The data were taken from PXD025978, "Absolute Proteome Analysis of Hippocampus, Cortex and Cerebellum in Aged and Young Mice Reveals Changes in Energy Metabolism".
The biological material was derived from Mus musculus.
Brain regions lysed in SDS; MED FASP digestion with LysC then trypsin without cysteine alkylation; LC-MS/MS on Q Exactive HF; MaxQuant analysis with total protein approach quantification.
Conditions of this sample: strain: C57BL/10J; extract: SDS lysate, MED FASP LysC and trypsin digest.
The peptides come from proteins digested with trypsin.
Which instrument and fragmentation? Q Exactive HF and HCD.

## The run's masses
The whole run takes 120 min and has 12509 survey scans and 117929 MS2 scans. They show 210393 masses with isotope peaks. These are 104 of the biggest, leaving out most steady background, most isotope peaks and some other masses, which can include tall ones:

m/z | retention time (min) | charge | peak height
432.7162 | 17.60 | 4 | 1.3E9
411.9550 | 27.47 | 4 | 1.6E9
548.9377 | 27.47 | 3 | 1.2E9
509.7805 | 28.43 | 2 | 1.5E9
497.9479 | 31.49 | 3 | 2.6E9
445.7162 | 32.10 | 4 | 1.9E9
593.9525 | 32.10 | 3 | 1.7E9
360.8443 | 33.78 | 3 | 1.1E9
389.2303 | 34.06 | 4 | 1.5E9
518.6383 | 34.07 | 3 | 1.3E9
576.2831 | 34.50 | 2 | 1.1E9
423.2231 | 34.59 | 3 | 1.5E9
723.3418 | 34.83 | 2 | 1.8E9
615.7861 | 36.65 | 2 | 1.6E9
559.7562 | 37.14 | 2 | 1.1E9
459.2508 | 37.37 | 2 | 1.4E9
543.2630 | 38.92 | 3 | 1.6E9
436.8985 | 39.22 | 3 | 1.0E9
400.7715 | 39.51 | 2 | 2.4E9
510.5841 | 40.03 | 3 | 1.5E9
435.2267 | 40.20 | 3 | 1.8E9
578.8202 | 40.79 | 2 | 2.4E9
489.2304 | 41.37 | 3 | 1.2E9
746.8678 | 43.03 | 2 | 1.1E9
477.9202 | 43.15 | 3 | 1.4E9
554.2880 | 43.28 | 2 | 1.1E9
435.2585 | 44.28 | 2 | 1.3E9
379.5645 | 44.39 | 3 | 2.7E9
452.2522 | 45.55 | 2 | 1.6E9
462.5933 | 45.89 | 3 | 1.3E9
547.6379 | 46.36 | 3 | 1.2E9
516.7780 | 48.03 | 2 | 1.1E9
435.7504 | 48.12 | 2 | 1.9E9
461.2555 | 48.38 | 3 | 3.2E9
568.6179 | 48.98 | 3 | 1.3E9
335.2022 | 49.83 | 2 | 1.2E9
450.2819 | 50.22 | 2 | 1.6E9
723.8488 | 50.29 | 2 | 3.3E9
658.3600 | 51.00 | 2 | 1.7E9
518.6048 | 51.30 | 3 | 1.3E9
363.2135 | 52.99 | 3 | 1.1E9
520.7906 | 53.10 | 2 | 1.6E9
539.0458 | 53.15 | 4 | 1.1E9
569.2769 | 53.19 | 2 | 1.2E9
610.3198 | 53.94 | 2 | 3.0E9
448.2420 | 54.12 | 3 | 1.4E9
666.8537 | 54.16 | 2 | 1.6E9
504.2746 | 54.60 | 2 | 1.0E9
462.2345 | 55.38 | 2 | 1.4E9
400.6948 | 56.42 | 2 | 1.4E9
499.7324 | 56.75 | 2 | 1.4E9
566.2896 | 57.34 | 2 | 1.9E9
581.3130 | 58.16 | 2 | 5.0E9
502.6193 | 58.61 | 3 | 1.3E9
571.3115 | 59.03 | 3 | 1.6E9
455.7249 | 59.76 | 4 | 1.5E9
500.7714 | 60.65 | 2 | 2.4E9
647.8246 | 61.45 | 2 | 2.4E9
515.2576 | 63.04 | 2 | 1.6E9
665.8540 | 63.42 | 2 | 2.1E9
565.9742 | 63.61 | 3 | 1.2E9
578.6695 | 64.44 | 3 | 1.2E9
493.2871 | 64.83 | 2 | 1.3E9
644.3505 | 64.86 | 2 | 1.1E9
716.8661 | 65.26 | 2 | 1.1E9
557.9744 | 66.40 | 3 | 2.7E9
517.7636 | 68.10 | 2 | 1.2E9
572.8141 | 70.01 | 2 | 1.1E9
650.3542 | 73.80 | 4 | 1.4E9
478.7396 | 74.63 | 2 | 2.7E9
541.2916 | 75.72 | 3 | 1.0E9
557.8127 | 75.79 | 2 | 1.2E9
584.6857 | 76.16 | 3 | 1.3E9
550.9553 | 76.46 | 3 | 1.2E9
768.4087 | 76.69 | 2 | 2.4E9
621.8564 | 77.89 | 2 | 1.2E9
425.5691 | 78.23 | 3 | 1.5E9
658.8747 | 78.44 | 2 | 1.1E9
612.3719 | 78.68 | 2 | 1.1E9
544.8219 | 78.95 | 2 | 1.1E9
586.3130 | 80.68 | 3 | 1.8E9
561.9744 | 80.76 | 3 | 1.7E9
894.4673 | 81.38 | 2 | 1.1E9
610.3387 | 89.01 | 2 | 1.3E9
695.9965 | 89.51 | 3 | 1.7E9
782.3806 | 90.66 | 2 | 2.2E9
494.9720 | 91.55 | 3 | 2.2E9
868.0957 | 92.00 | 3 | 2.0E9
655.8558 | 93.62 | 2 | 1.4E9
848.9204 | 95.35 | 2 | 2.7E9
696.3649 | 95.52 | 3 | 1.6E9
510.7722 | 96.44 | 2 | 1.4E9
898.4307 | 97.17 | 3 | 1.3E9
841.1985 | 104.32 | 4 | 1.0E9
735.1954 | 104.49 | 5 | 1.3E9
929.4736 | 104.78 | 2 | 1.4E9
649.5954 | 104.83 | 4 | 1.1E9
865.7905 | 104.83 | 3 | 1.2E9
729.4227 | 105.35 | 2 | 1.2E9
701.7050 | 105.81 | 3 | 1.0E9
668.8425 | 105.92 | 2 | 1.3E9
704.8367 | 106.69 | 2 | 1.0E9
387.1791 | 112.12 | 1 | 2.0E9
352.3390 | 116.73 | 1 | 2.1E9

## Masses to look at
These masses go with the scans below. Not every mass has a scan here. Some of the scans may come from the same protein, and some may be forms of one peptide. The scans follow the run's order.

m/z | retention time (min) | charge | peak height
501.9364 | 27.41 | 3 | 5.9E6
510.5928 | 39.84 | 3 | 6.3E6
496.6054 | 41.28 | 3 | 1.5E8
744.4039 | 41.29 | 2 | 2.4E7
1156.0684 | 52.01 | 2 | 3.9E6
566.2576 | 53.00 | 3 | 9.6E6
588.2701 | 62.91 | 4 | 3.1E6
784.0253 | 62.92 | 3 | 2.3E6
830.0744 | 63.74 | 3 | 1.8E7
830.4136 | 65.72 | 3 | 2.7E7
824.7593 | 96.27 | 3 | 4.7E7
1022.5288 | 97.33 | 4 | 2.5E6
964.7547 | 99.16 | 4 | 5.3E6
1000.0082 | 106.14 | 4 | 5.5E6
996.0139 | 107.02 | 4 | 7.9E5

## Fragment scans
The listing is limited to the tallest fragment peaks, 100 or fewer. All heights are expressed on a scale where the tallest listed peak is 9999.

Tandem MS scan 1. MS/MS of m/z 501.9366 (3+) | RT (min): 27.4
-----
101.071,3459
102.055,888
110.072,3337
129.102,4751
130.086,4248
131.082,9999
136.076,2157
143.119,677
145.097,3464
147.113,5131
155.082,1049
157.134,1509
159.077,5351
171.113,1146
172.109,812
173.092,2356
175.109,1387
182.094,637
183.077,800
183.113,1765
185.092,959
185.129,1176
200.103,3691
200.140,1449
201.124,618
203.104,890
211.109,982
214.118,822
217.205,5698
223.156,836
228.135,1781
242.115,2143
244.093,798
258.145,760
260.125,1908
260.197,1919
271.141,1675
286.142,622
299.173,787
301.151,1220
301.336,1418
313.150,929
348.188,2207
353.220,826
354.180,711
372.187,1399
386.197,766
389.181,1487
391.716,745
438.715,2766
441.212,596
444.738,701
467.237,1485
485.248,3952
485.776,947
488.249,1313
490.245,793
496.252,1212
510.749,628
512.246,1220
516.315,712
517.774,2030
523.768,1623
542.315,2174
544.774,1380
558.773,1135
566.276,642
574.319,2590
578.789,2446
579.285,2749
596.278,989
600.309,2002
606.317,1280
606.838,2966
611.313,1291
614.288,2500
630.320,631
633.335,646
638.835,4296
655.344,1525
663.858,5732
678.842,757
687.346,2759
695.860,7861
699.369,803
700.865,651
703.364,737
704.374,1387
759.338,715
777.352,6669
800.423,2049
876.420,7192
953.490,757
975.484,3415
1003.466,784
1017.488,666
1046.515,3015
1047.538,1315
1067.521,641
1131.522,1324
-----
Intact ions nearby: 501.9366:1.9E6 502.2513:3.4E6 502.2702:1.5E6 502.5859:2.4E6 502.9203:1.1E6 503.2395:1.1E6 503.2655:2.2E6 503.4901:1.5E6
Proposed sequence: INEIRQM(ox)SGAQIK
Est. probability: 0.99
Protein: Poly(rC)-binding protein 1 (Pcbp1, P60335) (or a close relative)
Peak assignments: imm. Q 101.071, imm. E 102.055, y1-H2O 129.102, y1-NH3 130.086, y1 147.113, a2 200.140, b2-NH3 211.109, b2 228.135, y2 260.197, y9-CH4SO++ 485.776, y5 516.315, y9++ 517.774, y10-CH4SO++ 542.315, b10++ 558.773, y10++ 574.319, y11-CH4SO++ 606.838, b11-NH3++ 614.288, y11-NH3++ 630.320, y11++ 638.835, y12-CH4SO++ 663.858, y12-NH3++ 687.346, y12++ 695.860
Apparently also in the isolation window: SATAQAVVYEHGSGK, 3+, precursor 502.25. Ions: b2 159.077, b3 260.125, y4 348.188, y5 485.248, y7 777.352, y8 876.420, y9 975.484

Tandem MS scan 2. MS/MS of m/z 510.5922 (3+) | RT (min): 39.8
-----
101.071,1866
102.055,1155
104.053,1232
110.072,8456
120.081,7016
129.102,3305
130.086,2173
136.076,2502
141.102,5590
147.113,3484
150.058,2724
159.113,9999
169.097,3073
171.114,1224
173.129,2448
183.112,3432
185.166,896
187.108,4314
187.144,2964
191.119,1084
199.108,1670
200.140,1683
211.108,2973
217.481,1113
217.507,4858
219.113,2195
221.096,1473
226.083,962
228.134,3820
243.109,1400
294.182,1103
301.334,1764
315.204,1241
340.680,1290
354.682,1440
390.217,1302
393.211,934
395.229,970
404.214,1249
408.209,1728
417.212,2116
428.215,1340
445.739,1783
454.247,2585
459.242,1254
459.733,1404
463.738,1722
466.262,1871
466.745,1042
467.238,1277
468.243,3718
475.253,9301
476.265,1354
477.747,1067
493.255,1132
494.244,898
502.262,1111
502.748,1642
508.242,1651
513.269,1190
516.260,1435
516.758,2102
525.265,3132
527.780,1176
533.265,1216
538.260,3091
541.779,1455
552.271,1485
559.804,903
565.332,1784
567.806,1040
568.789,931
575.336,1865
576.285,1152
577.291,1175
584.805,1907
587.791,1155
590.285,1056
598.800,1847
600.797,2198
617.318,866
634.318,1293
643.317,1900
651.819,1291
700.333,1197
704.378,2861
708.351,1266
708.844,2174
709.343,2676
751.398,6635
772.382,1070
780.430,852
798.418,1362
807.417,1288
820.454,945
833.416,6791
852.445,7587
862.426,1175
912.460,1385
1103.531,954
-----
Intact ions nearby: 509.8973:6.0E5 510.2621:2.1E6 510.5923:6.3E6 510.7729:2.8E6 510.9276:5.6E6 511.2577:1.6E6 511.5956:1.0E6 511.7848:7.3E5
Proposed sequence: LNQVARQQSHFAM
Est. probability: 0.95
Protein: Poly(rC)-binding protein 1 (Pcbp1, P60335)
Peak assignments: imm. Q 101.071, imm. M 104.053, imm. H 110.072, imm. F 120.081, y1 150.058, a2 200.140, b2-NH3 211.108, y2 221.096, b2 228.134, y9++ 538.260, y10++ 587.791, y11++ 651.819, y12-NH3++ 700.333, y12++ 708.844, y12++ isotope 709.343

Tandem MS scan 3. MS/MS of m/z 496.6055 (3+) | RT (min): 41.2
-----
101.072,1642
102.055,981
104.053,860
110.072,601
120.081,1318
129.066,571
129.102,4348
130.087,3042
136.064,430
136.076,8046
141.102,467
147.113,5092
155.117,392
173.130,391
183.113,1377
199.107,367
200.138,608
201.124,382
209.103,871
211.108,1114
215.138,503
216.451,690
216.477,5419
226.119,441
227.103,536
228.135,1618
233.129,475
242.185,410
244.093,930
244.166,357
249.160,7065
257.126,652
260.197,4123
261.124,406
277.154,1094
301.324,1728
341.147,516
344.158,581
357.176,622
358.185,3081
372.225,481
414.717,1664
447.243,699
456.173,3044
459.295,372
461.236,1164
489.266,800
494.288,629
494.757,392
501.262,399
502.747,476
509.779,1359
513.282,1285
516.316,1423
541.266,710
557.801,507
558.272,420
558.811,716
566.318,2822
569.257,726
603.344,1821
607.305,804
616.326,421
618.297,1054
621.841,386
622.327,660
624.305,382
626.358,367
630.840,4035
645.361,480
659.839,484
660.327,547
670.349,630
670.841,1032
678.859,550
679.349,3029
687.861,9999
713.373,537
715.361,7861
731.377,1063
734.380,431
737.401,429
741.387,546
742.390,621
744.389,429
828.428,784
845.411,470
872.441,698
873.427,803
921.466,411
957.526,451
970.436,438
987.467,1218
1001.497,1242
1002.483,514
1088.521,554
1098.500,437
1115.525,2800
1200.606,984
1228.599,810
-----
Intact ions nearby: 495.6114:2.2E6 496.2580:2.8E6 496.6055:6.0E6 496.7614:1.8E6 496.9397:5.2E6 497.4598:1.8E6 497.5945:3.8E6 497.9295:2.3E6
Relative to scan 1, the neutral mass is about 15.99 Da lighter. Shared peaks include that scan's b2, y1, y2 and y5. Moved by the same mass, divided by the ion's charge: scan 1's y9++ to 509.779, y10++ to 566.318, y11++ to 630.840, y12++ to 687.861.
Proposed sequence: INEIRQMSGAQIK
Est. probability: 0.99
Protein: Poly(rC)-binding protein 1 (Pcbp1, P60335) (or a close relative)
Peak assignments: imm. Q 101.072, imm. E 102.055, imm. M 104.053, y1-H2O 129.102, y1-NH3 130.087, y1 147.113, a2 200.138, b2-NH3 211.108, b2 228.135, y2-H2O 242.185, int. GAQ 257.126, y2 260.197, int. SGAQ 344.158, b3 357.176, y4 459.295, y9-NH3++ 501.262, y9++ 509.779, y5 516.316, y10-NH3++ 557.801, y10++ 566.318, y6 603.344, y11-H2O++ 621.841, y11-NH3++ 622.327, b5 626.358, y11++ 630.840, y12-H2O++ 678.859, y12-NH3++ 679.349, y12++ 687.861, y7 734.380, b6-NH3 737.401, y8-NH3 845.411, b11 1228.599

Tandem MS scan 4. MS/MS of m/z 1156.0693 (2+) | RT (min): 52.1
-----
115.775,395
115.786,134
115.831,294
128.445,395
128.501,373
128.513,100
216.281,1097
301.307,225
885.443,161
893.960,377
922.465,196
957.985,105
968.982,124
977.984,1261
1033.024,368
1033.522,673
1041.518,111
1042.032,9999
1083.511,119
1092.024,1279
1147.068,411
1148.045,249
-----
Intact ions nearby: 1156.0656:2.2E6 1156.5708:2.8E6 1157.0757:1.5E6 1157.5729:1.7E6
Proposed sequence: (ac)-ADPAAGPPPSEGEESTVRFARK
Est. probability: 0.60
Protein: Protein kinase C beta type (Prkcb, P68404), if the peptide is right
Peak assignments: y16-NH3++ 885.443, y16++ 893.960, y17++ 922.465, y18++ 957.985, y20-H2O++ 1033.024, y20-NH3++ 1033.522, y20++ 1042.032, p-H2O++ 1147.068

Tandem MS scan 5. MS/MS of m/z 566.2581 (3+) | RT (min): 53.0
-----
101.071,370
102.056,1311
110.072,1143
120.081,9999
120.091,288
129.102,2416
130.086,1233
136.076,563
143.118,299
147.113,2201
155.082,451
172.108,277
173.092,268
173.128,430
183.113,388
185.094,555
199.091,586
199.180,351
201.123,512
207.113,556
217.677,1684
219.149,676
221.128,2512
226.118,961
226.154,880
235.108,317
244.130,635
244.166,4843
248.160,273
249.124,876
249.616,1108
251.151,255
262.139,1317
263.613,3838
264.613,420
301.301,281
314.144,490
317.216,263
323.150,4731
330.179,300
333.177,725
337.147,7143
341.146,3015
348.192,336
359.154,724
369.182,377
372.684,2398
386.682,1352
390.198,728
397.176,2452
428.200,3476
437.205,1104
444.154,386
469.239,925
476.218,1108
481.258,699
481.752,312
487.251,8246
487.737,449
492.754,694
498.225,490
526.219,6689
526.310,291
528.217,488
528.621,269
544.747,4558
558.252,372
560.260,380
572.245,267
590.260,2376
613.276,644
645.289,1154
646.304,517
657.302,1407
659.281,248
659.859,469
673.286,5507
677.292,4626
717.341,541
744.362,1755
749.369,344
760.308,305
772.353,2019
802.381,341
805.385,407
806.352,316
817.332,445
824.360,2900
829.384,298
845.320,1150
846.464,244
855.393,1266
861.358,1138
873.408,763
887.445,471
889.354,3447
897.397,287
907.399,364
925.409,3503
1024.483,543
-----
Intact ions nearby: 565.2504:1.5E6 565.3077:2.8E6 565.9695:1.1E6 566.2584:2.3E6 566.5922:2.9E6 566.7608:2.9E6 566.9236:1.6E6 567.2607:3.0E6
Proposed sequence: RCHEFVTFSCPGADK
Est. probability: 0.99
Protein: Protein kinase C beta type (Prkcb, P68404) (or a close relative)
Peak assignments: imm. E 102.056, imm. H 110.072, imm. F 120.081, y1-H2O 129.102, y1-NH3 130.086, y1 147.113, int. PG 155.082, int. VT-CO 173.128, int. VT-H2O 183.113, b3++ 199.091, int. VT 201.123, int. FS-CO 207.113, int. TF-CO 221.128, int. PGA 226.118, int. FS 235.108, y5++ 244.130, int. TF 249.124, y2 262.139, b4++ 263.613, int. FVT-H2O 330.179, y3 333.177, b5++ 337.147, int. PGAD 341.146, int. FVT 348.192, a3 369.182, b6++ 386.682, y4 390.198, b3 397.176, b7-H2O++ 428.200, b7++ 437.205, y5-H2O 469.239, y5 487.251, a4 498.225, b4 526.219, y6-H2O 572.245, y6 590.260, a5 645.289, y7-H2O 659.281, b5 673.286, y7 677.292, a6 744.362, b6 772.353, y8-H2O 806.352, y8 824.360, b7-H2O 855.393, b7 873.408, y9-H2O 907.399, y9 925.409, y10 1024.483

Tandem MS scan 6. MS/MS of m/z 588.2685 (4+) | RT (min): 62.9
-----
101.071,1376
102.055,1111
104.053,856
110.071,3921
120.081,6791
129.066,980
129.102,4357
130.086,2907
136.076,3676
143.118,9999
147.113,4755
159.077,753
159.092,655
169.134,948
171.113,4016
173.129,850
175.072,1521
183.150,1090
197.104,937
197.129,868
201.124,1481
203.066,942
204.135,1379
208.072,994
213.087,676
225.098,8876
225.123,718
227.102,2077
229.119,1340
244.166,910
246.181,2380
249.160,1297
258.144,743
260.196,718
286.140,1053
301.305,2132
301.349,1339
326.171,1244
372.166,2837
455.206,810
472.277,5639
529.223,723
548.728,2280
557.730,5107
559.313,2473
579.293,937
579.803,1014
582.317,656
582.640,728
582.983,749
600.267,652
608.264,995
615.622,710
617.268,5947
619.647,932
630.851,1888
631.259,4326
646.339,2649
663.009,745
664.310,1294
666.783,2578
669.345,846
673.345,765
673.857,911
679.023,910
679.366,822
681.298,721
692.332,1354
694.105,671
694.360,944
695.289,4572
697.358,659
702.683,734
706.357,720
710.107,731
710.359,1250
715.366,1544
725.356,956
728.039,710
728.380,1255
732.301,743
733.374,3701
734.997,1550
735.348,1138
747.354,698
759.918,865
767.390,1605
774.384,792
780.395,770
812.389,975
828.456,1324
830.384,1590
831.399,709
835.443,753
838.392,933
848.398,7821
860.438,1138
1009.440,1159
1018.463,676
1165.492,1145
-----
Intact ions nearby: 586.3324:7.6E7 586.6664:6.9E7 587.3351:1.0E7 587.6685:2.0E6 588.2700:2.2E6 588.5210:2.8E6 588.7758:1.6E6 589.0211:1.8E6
Proposed sequence: SHFAMMHGGTGFAGIDSSSPEVK
Est. probability: 0.99
Protein: Poly(rC)-binding protein 1 (Pcbp1, P60335)
Peak assignments: int. AG-CO 101.071, imm. E 102.055, imm. M 104.053, imm. H 110.071, imm. F 120.081, int. AG 129.066, y1-H2O 129.102, y1-NH3 130.086, int. GI-CO 143.118, y1 147.113, int. GT 159.077, int. GI 171.113, int. SS 175.072, a2 197.104, int. ID-CO 201.124, int. DS 203.066, b2 225.098, int. PE 227.102, int. ID 229.119, y2 246.181, int. GID 286.140, int. PEV 326.171, b3 372.166, y4 472.277, b10++ 529.223, b11-H2O++ 548.728, b11++ 557.730, y5 559.313, b12++ 631.259, y6 646.339, b13++ 666.783, b14++ 695.289, y7-H2O 715.366, y7 733.374, y8-H2O 830.384, y8 848.398

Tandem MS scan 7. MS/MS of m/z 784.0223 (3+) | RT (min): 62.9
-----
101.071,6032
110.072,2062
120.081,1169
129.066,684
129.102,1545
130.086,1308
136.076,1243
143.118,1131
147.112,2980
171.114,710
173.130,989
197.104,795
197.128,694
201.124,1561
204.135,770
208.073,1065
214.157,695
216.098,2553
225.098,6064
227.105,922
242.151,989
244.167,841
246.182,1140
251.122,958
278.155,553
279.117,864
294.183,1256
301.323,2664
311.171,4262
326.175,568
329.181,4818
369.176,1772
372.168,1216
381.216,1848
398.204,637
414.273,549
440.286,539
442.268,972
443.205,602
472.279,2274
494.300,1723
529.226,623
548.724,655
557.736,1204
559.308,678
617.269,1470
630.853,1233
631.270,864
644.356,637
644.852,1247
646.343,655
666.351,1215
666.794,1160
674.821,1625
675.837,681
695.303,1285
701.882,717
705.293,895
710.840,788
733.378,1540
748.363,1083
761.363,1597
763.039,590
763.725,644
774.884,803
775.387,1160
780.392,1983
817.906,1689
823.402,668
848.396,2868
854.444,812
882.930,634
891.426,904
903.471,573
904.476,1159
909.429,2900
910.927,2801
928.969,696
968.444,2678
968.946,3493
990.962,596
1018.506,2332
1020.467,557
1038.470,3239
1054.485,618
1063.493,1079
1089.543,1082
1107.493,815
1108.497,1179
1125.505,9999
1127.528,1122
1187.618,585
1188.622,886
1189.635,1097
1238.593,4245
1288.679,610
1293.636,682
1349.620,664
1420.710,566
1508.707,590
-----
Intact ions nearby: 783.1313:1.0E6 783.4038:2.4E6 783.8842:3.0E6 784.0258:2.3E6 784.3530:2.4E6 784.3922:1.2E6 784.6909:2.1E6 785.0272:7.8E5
Same neutral mass as scan 6, in a different charge state and at about the same time. The peaks in common include that scan's b14++, y1, y2, y4, y5, y6, y7 and y8.
Proposed sequence: SHFAMMHGGTGFAGIDSSSPEVK
Est. probability: 0.99
Protein: Poly(rC)-binding protein 1 (Pcbp1, P60335)
Peak assignments: imm. H 110.072, imm. F 120.081, y1-H2O 129.102, y1-NH3 130.086, y1 147.112, a2 197.104, int. GGT 216.098, b2 225.098, int. AGI 242.151, y2 246.182, int. PEV 326.175, b3 372.168, b4 443.205, y4 472.279, b10++ 529.226, b11-H2O++ 548.724, b11++ 557.736, y5 559.308, b12++ 631.270, y6 646.343, b13++ 666.794, b14++ 695.303, b6 705.293, y7 733.378, y17++ 823.402, y8 848.396, y10 1018.506, y21-H2O++ 1054.485, y21++ 1063.493, y11 1089.543, y13 1293.636, y16 1508.707

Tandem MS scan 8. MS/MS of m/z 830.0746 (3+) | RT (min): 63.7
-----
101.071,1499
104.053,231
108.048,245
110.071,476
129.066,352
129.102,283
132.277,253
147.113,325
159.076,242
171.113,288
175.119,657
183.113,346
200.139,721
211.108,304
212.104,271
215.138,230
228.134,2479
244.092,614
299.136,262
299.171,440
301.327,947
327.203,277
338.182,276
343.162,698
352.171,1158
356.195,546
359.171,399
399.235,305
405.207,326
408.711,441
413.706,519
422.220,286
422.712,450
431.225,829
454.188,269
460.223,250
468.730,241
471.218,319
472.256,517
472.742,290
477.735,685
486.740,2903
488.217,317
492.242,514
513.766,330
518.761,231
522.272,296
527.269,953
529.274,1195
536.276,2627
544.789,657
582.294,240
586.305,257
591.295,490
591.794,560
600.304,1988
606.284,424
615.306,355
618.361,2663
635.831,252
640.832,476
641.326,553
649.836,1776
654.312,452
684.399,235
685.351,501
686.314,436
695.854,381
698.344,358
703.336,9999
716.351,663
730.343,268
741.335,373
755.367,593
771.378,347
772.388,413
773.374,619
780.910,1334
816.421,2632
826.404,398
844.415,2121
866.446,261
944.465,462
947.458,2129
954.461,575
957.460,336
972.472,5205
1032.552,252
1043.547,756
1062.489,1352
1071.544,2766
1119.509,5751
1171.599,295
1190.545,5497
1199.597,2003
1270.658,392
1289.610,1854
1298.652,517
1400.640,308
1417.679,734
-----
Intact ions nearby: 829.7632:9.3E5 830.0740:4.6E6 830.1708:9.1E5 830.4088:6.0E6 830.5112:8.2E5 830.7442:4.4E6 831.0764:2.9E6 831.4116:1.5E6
Proposed sequence: EIRESTGAQVQVAGDMLPNSTER
Est. probability: 0.99
Protein: Poly(rC)-binding protein 1 (Pcbp1, P60335) (or a close relative)
Peak assignments: imm. Q 101.071, imm. M 104.053, int. GA 129.066, int. TG 159.076, int. VA 171.113, y1 175.119, int. QV-CO 200.139, int. PN 212.104, a2 215.138, int. QV 228.134, int. AGD 244.092, int. PNS 299.136, int. AQV 299.171, int. VQV 327.203, y6-H2O++ 343.162, y6++ 352.171, int. QVQ 356.195, b3 399.235, y3 405.207, y7++ 408.711, b8-H2O++ 413.706, b8++ 422.712, b9-H2O++ 477.735, b9++ 486.740, y4 492.242, b10-H2O++ 527.269, b10++ 536.276, b11-H2O++ 591.295, b11-NH3++ 591.794, b11++ 600.304, y5 606.284, b5 615.306, b12-H2O++ 640.832, b12-NH3++ 641.326, b12++ 649.836, b13++ 685.351, y6-NH3 686.314, b6-H2O 698.344, y6 703.336, b6 716.351, b7-H2O 755.367, b15++ 771.378, b7 773.374, y7 816.421, b8-H2O 826.404, b8 844.415, y8 947.458, b9-H2O 954.461, b9 972.472, a10 1043.547, y9 1062.489, b10 1071.544, y10 1119.509, a11 1171.599, y11 1190.545, b11 1199.597, y12 1289.610, b12 1298.652, y13-NH3 1400.640, y13 1417.679

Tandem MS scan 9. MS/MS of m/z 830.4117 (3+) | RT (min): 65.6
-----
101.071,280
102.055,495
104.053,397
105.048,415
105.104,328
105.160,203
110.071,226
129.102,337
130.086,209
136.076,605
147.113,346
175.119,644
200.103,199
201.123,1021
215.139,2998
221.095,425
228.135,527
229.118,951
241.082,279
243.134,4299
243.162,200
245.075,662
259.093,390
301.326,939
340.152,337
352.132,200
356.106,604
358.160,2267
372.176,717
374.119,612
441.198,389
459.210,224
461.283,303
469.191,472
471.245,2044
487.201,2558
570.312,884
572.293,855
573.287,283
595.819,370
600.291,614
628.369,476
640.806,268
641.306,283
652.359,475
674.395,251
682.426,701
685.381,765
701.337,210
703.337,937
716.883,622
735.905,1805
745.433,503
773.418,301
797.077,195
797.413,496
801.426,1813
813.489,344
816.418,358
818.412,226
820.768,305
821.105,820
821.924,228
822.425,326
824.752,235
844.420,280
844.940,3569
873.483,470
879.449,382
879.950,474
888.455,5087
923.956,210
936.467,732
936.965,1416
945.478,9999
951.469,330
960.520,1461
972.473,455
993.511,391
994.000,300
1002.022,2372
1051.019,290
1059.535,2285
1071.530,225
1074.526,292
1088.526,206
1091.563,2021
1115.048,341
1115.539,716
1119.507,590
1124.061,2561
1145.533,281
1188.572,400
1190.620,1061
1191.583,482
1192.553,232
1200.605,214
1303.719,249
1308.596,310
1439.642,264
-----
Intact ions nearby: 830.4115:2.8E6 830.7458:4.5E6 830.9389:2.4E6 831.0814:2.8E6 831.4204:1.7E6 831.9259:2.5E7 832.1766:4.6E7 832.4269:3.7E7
Proposed sequence: LEEDINSSMTNSTAASRPPVTLR
Est. probability: 0.99
Protein: Poly(rC)-binding protein 1 (Pcbp1, P60335)
Peak assignments: imm. E 102.055, imm. M 104.053, y1 175.119, int. VT 201.123, a2 215.139, int. IN 228.135, int. EE-H2O 241.082, b2 243.134, int. ED 245.075, int. EE 259.093, int. EED-H2O 356.106, b3 372.176, int. EED 374.119, a4 459.210, b4-H2O 469.191, b4 487.201, a5 572.293, b5 600.291, y6 682.426, y13++ 685.381, y14++ 735.905, y15++ 801.426, y16++ 844.940, y17-H2O++ 879.449, y17-NH3++ 879.950, y17++ 888.455, y18-H2O++ 936.467, y18-NH3++ 936.965, y18++ 945.478, y19-NH3++ 993.511, y19++ 1002.022, y20-NH3++ 1051.019, y20++ 1059.535, y21-H2O++ 1115.048, y21-NH3++ 1115.539, y21++ 1124.061, y22++ 1188.572
Apparently also in the isolation window: DIELVMSQANVSRAK, 2+, precursor 830.94. Ions: y1 147.113, b2 229.118, b3 358.160, y4 461.283, b4 471.245, b5 570.312, y6 674.395, y7 745.433, y9 960.520, y10 1091.563, y12 1303.719

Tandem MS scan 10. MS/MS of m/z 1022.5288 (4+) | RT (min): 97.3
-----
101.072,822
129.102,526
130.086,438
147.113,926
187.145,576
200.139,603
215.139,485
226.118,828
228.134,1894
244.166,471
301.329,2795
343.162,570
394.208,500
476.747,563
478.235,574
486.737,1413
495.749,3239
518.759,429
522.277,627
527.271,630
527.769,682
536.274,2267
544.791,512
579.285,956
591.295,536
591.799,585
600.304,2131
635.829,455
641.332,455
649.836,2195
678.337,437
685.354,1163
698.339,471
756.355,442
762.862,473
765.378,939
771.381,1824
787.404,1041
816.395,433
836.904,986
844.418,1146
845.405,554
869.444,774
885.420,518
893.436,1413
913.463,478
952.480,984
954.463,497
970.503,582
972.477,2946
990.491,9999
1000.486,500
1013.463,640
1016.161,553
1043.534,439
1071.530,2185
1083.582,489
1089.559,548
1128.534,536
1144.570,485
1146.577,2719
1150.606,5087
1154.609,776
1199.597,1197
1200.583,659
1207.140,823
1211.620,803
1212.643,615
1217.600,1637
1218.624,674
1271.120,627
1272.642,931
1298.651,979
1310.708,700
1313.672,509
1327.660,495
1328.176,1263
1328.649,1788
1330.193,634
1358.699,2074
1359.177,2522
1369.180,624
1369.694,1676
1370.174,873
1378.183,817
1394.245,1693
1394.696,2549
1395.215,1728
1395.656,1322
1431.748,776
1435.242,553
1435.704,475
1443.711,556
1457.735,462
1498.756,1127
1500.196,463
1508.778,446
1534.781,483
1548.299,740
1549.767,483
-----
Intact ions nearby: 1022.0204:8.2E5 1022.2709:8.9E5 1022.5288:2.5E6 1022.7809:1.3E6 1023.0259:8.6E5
Proposed sequence: EIRESTGAQVQVAGDMLPNSTERAITIAGVPQSVTECVK isolated at M+2
Est. probability: 0.90
Protein: Poly(rC)-binding protein 1 (Pcbp1, P60335)
Peak assignments: imm. Q 101.072, y1-H2O 129.102, y1-NH3 130.086, y1 147.113, int. QV-CO 200.139, a2 215.139, int. PQ 226.118, int. QV 228.134, int. VAGD 343.162, y4 478.235, b9++ 486.737, y9++ 495.749, b10-H2O++ 527.271, b10-NH3++ 527.769, b10++ 536.274, y5 579.285, b11-H2O++ 591.295, b11-NH3++ 591.799, b11++ 600.304, b12-NH3++ 641.332, b12++ 649.836, y6 678.337, b13++ 685.354, b6-H2O 698.339, b7-NH3 756.355, b15-NH3++ 762.862, y7 765.378, b15++ 771.381, b16++ 836.904, b8 844.418, y8 893.436, b9-H2O 954.463, b9 972.477, y9 990.491, b10 1071.530, y10 1089.559, y11 1146.577, y22++ 1150.606, b11 1199.597, y12-NH3 1200.583, y23++ 1207.140, y12 1217.600, b24++ 1271.120, y24++ 1272.642, b12 1298.651, b38+++ 1313.672, b25++ 1327.660, y25++ 1330.193, y26++ 1358.699, b26-H2O++ 1369.180, b13 1369.694, b26++ 1378.183, y14 1431.748, y28-NH3++ 1435.242, y28++ 1443.711, b29++ 1498.756, b30++ 1548.299

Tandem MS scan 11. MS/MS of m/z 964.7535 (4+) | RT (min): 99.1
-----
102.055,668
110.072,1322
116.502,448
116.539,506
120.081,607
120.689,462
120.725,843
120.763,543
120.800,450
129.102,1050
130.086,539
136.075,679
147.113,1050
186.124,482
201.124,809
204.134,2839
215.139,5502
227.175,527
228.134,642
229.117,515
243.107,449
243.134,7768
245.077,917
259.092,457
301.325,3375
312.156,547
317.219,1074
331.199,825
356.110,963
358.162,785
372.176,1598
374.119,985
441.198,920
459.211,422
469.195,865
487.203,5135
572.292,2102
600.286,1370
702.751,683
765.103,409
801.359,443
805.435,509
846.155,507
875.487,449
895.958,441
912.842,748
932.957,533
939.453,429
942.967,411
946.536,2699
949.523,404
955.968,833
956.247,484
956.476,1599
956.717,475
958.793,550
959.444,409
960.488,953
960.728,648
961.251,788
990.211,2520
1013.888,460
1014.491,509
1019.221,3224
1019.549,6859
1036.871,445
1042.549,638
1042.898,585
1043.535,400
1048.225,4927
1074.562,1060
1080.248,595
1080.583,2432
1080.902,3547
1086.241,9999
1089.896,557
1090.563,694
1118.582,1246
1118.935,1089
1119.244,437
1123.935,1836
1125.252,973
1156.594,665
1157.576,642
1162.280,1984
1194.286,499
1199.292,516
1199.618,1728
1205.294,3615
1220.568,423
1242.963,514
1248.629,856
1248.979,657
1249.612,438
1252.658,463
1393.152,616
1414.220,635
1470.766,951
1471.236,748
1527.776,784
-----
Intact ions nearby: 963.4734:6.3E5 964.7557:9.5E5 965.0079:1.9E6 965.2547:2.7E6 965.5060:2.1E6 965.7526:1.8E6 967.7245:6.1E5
Relative to scan 9, this peptide measures about 1366.77 Da heavier. Shared peaks include that scan's b2, b3, b4 and b5.
Proposed sequence: LEEDINSSMTNSTAASRPPVTLRLVVPATQCGSLIGK
Est. probability: 0.90
Protein: Poly(rC)-binding protein 1 (Pcbp1, P60335)
Peak assignments: imm. E 102.055, y1-H2O 129.102, y1-NH3 130.086, y1 147.113, y2-H2O 186.124, int. VT 201.124, y2 204.134, a2 215.139, int. LI 227.175, int. IN 228.134, int. DI 229.117, b2 243.134, int. ED 245.077, int. EE 259.092, y3 317.219, int. EED-H2O 356.110, int. EDI 358.162, b3 372.176, int. EED 374.119, a4 459.211, b4-H2O 469.195, b4 487.203, a5 572.292, b5 600.286, b7 801.359, y27+++ 912.842, y29+++ 990.211, y30+++ 1019.221, y30+++ isotope 1019.549, y31+++ 1048.225, y11 1074.562, y32+++ 1086.241, y33+++ 1123.935, y12-NH3 1156.594, y34+++ 1162.280, y35+++ 1205.294

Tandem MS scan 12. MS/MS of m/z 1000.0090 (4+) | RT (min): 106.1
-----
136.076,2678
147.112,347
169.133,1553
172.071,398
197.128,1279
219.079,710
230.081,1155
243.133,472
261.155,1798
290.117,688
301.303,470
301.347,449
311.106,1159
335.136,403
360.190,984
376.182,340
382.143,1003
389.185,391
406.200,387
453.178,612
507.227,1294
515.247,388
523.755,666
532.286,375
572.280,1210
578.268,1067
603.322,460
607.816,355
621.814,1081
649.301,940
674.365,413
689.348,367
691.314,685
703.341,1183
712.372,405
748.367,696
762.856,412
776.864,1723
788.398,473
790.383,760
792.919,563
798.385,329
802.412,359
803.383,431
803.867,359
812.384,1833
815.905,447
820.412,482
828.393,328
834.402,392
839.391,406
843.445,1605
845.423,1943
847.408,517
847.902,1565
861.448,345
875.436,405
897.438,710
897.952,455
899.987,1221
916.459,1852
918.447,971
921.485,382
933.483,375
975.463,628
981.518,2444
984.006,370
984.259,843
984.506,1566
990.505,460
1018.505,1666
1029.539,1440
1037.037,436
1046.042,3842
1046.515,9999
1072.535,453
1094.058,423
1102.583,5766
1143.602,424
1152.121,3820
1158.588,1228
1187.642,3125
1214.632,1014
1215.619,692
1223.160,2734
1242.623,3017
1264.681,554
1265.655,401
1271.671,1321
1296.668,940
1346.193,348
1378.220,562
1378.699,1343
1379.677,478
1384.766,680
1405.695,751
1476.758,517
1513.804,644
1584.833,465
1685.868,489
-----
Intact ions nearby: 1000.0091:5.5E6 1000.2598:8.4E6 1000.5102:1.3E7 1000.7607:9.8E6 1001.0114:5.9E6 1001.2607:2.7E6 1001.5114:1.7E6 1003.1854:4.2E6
Proposed sequence: GNYAERVGAGAPVYM(ox)AAVLEYLTAEILELAGNAARDNK
Est. probability: 0.99
Protein: Histone H2A type 2-A (Hist2h2aa1, Q6GSS7) (or a close relative)
Peak assignments: imm. Y 136.076, y1 147.112, int. PV-CO 169.133, b2 172.071, int. PV 197.128, int. M(ox)A 219.079, int. LE 243.133, y2 261.155, int. M(ox)AA 290.117, int. YM(ox) 311.106, b3 335.136, int. PVY 360.190, y3 376.182, int. YM(ox)A 382.143, int. M(ox)AAV 389.185, int. LEY 406.200, int. YM(ox)AA 453.178, int. PVYM(ox) 507.227, b11++ 523.755, y4 532.286, b12++ 572.280, int. PVYM(ox)A 578.268, y5 603.322, b13++ 621.814, int. PVYM(ox)AA 649.301, y6 674.365, b6 691.314, b14++ 703.341, b15++ 776.864, y7 788.398, b7 790.383, y15++ 792.919, b16-H2O++ 803.383, b16-NH3++ 803.867, b16++ 812.384, y8-NH3 828.393, b17-NH3++ 839.391, y16++ 843.445, y8 845.423, b8 847.408, b17++ 847.902, b18++ 897.438, y17++ 899.987, y9 916.459, b9 918.447, b10 975.463, y18++ 981.518, p-CH4SO++++ 984.006, p-CH4SO++++ isotope 984.259, y27+++ 984.506, b20++ 1018.505, y10 1029.539, y19-H2O++ 1037.037, y19++ 1046.042, b11 1046.515, y20-NH3++ 1094.058, y20++ 1102.583, y21-NH3++ 1143.602, y21++ 1152.121, y11 1158.588, y22++ 1187.642, y23-NH3++ 1214.632, y23++ 1223.160, b13 1242.623, y12 1271.671, y24++ 1296.668, y25++ 1378.220, y13 1384.766, b14 1405.695, y14 1513.804, y15 1584.833, y16 1685.868

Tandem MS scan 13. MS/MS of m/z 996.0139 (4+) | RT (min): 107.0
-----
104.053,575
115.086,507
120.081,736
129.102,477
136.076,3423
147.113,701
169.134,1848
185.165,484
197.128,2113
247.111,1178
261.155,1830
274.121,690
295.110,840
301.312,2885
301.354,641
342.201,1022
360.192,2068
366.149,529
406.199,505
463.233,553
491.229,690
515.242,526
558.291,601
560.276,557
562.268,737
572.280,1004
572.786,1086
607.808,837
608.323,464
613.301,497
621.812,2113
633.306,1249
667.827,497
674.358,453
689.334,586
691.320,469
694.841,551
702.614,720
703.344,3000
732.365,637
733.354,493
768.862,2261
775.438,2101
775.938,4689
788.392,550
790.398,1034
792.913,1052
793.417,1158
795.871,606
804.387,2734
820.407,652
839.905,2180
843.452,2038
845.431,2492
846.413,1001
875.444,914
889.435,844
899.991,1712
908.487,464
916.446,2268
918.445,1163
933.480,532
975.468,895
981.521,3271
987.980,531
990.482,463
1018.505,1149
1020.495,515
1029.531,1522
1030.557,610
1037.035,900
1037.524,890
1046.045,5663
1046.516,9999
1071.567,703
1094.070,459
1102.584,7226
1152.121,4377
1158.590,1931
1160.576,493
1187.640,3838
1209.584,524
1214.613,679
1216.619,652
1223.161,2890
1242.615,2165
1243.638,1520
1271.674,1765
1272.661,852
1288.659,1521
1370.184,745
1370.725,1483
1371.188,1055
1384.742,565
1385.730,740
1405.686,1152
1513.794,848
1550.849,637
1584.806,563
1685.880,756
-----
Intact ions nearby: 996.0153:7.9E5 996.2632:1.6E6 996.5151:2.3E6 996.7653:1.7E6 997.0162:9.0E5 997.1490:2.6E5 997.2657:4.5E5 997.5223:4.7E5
Against scan 12, the neutral mass is about 15.98 Da lighter. Recurring here: that scan's y16++, y17++, y18++, y19++, y20++, y21++, y22++ and y23++. Shifted by that mass, divided by the ion's charge: that scan's b15++ to 768.862, b16++ to 804.387, b17++ to 839.905, b18++ to 889.435, y24++ to 1288.659.
Proposed sequence: GNYAERVGAGAPVYMAAVLEYLTAEILELAGNAARDNK
Est. probability: 0.99
Protein: Histone H2A type 2-A (Hist2h2aa1, Q6GSS7) (or a close relative)
Peak assignments: imm. M 104.053, y1-H2O 129.102, imm. Y 136.076, y1 147.113, int. PV-CO 169.134, int. PV 197.128, y2 261.155, int. MAA 274.121, int. YM 295.110, int. VLE 342.201, int. PVY 360.192, int. YMA 366.149, int. LEY 406.199, int. PVYM 491.229, b11-NH3++ 515.242, int. PVYMA 562.268, b12++ 572.280, b12++ isotope 572.786, b13-NH3++ 613.301, b13++ 621.812, int. PVYMAA 633.306, y6 674.358, b6 691.320, b14-NH3++ 694.841, b14++ 703.344, b15++ 768.862, y7 788.392, b7 790.398, y15++ 792.913, y15++ isotope 793.417, b16-NH3++ 795.871, b16++ 804.387, b17++ 839.905, y16++ 843.452, y8 845.431, b18++ 889.435, y17++ 899.991, y9 916.446, b9 918.445, b10 975.468, y18++ 981.521, a11 1018.505, y10 1029.531, y19-H2O++ 1037.035, y19-NH3++ 1037.524, y19++ 1046.045, b11 1046.516, y20-NH3++ 1094.070, y20++ 1102.584, y21++ 1152.121, y11 1158.590, y22++ 1187.640, y23++ 1223.161, b13 1242.615, y12 1271.674, y24++ 1288.659, y25++ 1370.184, y13 1384.742, b14 1405.686, y14 1513.794, y15 1584.806, y16 1685.880

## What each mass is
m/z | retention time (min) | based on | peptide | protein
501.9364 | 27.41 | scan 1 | INEIRQM(ox)SGAQIK | Pcbp1 (or a close relative)
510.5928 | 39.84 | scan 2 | LNQVARQQSHFAM | Pcbp1
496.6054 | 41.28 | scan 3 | INEIRQMSGAQIK | Pcbp1 (or a close relative)
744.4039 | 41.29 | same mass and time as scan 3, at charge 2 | INEIRQMSGAQIK | Pcbp1 (or a close relative)
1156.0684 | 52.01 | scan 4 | (ac)-ADPAAGPPPSEGEESTVRFARK (uncertain) | Prkcb, if the peptide is right
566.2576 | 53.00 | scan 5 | RCHEFVTFSCPGADK | Prkcb (or a close relative)
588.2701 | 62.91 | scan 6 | SHFAMMHGGTGFAGIDSSSPEVK | Pcbp1
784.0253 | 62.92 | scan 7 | SHFAMMHGGTGFAGIDSSSPEVK | Pcbp1
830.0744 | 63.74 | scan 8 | EIRESTGAQVQVAGDMLPNSTER | Pcbp1 (or a close relative)
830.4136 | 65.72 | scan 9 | LEEDINSSMTNSTAASRPPVTLR | Pcbp1
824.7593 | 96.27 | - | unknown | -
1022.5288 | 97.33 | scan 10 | EIRESTGAQVQVAGDMLPNSTERAITIAGVPQSVTECVK isolated at M+2 | Pcbp1
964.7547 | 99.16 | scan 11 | LEEDINSSMTNSTAASRPPVTLRLVVPATQCGSLIGK | Pcbp1
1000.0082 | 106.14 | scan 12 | GNYAERVGAGAPVYM(ox)AAVLEYLTAEILELAGNAARDNK | Hist2h2aa1 (or a close relative)
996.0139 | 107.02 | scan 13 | GNYAERVGAGAPVYMAAVLEYLTAEILELAGNAARDNK | Hist2h2aa1 (or a close relative)

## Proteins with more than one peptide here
- Scans 1, 2, 3, 6, 7, 8, 9, 10 and 11: 7 peptides of Poly(rC)-binding protein 1 (Pcbp1, P60335). These scans cover residues 79-115, 122-160, 238-268 and 302-314 of its 356 residues. 2 of the peptides could also come from a close relative.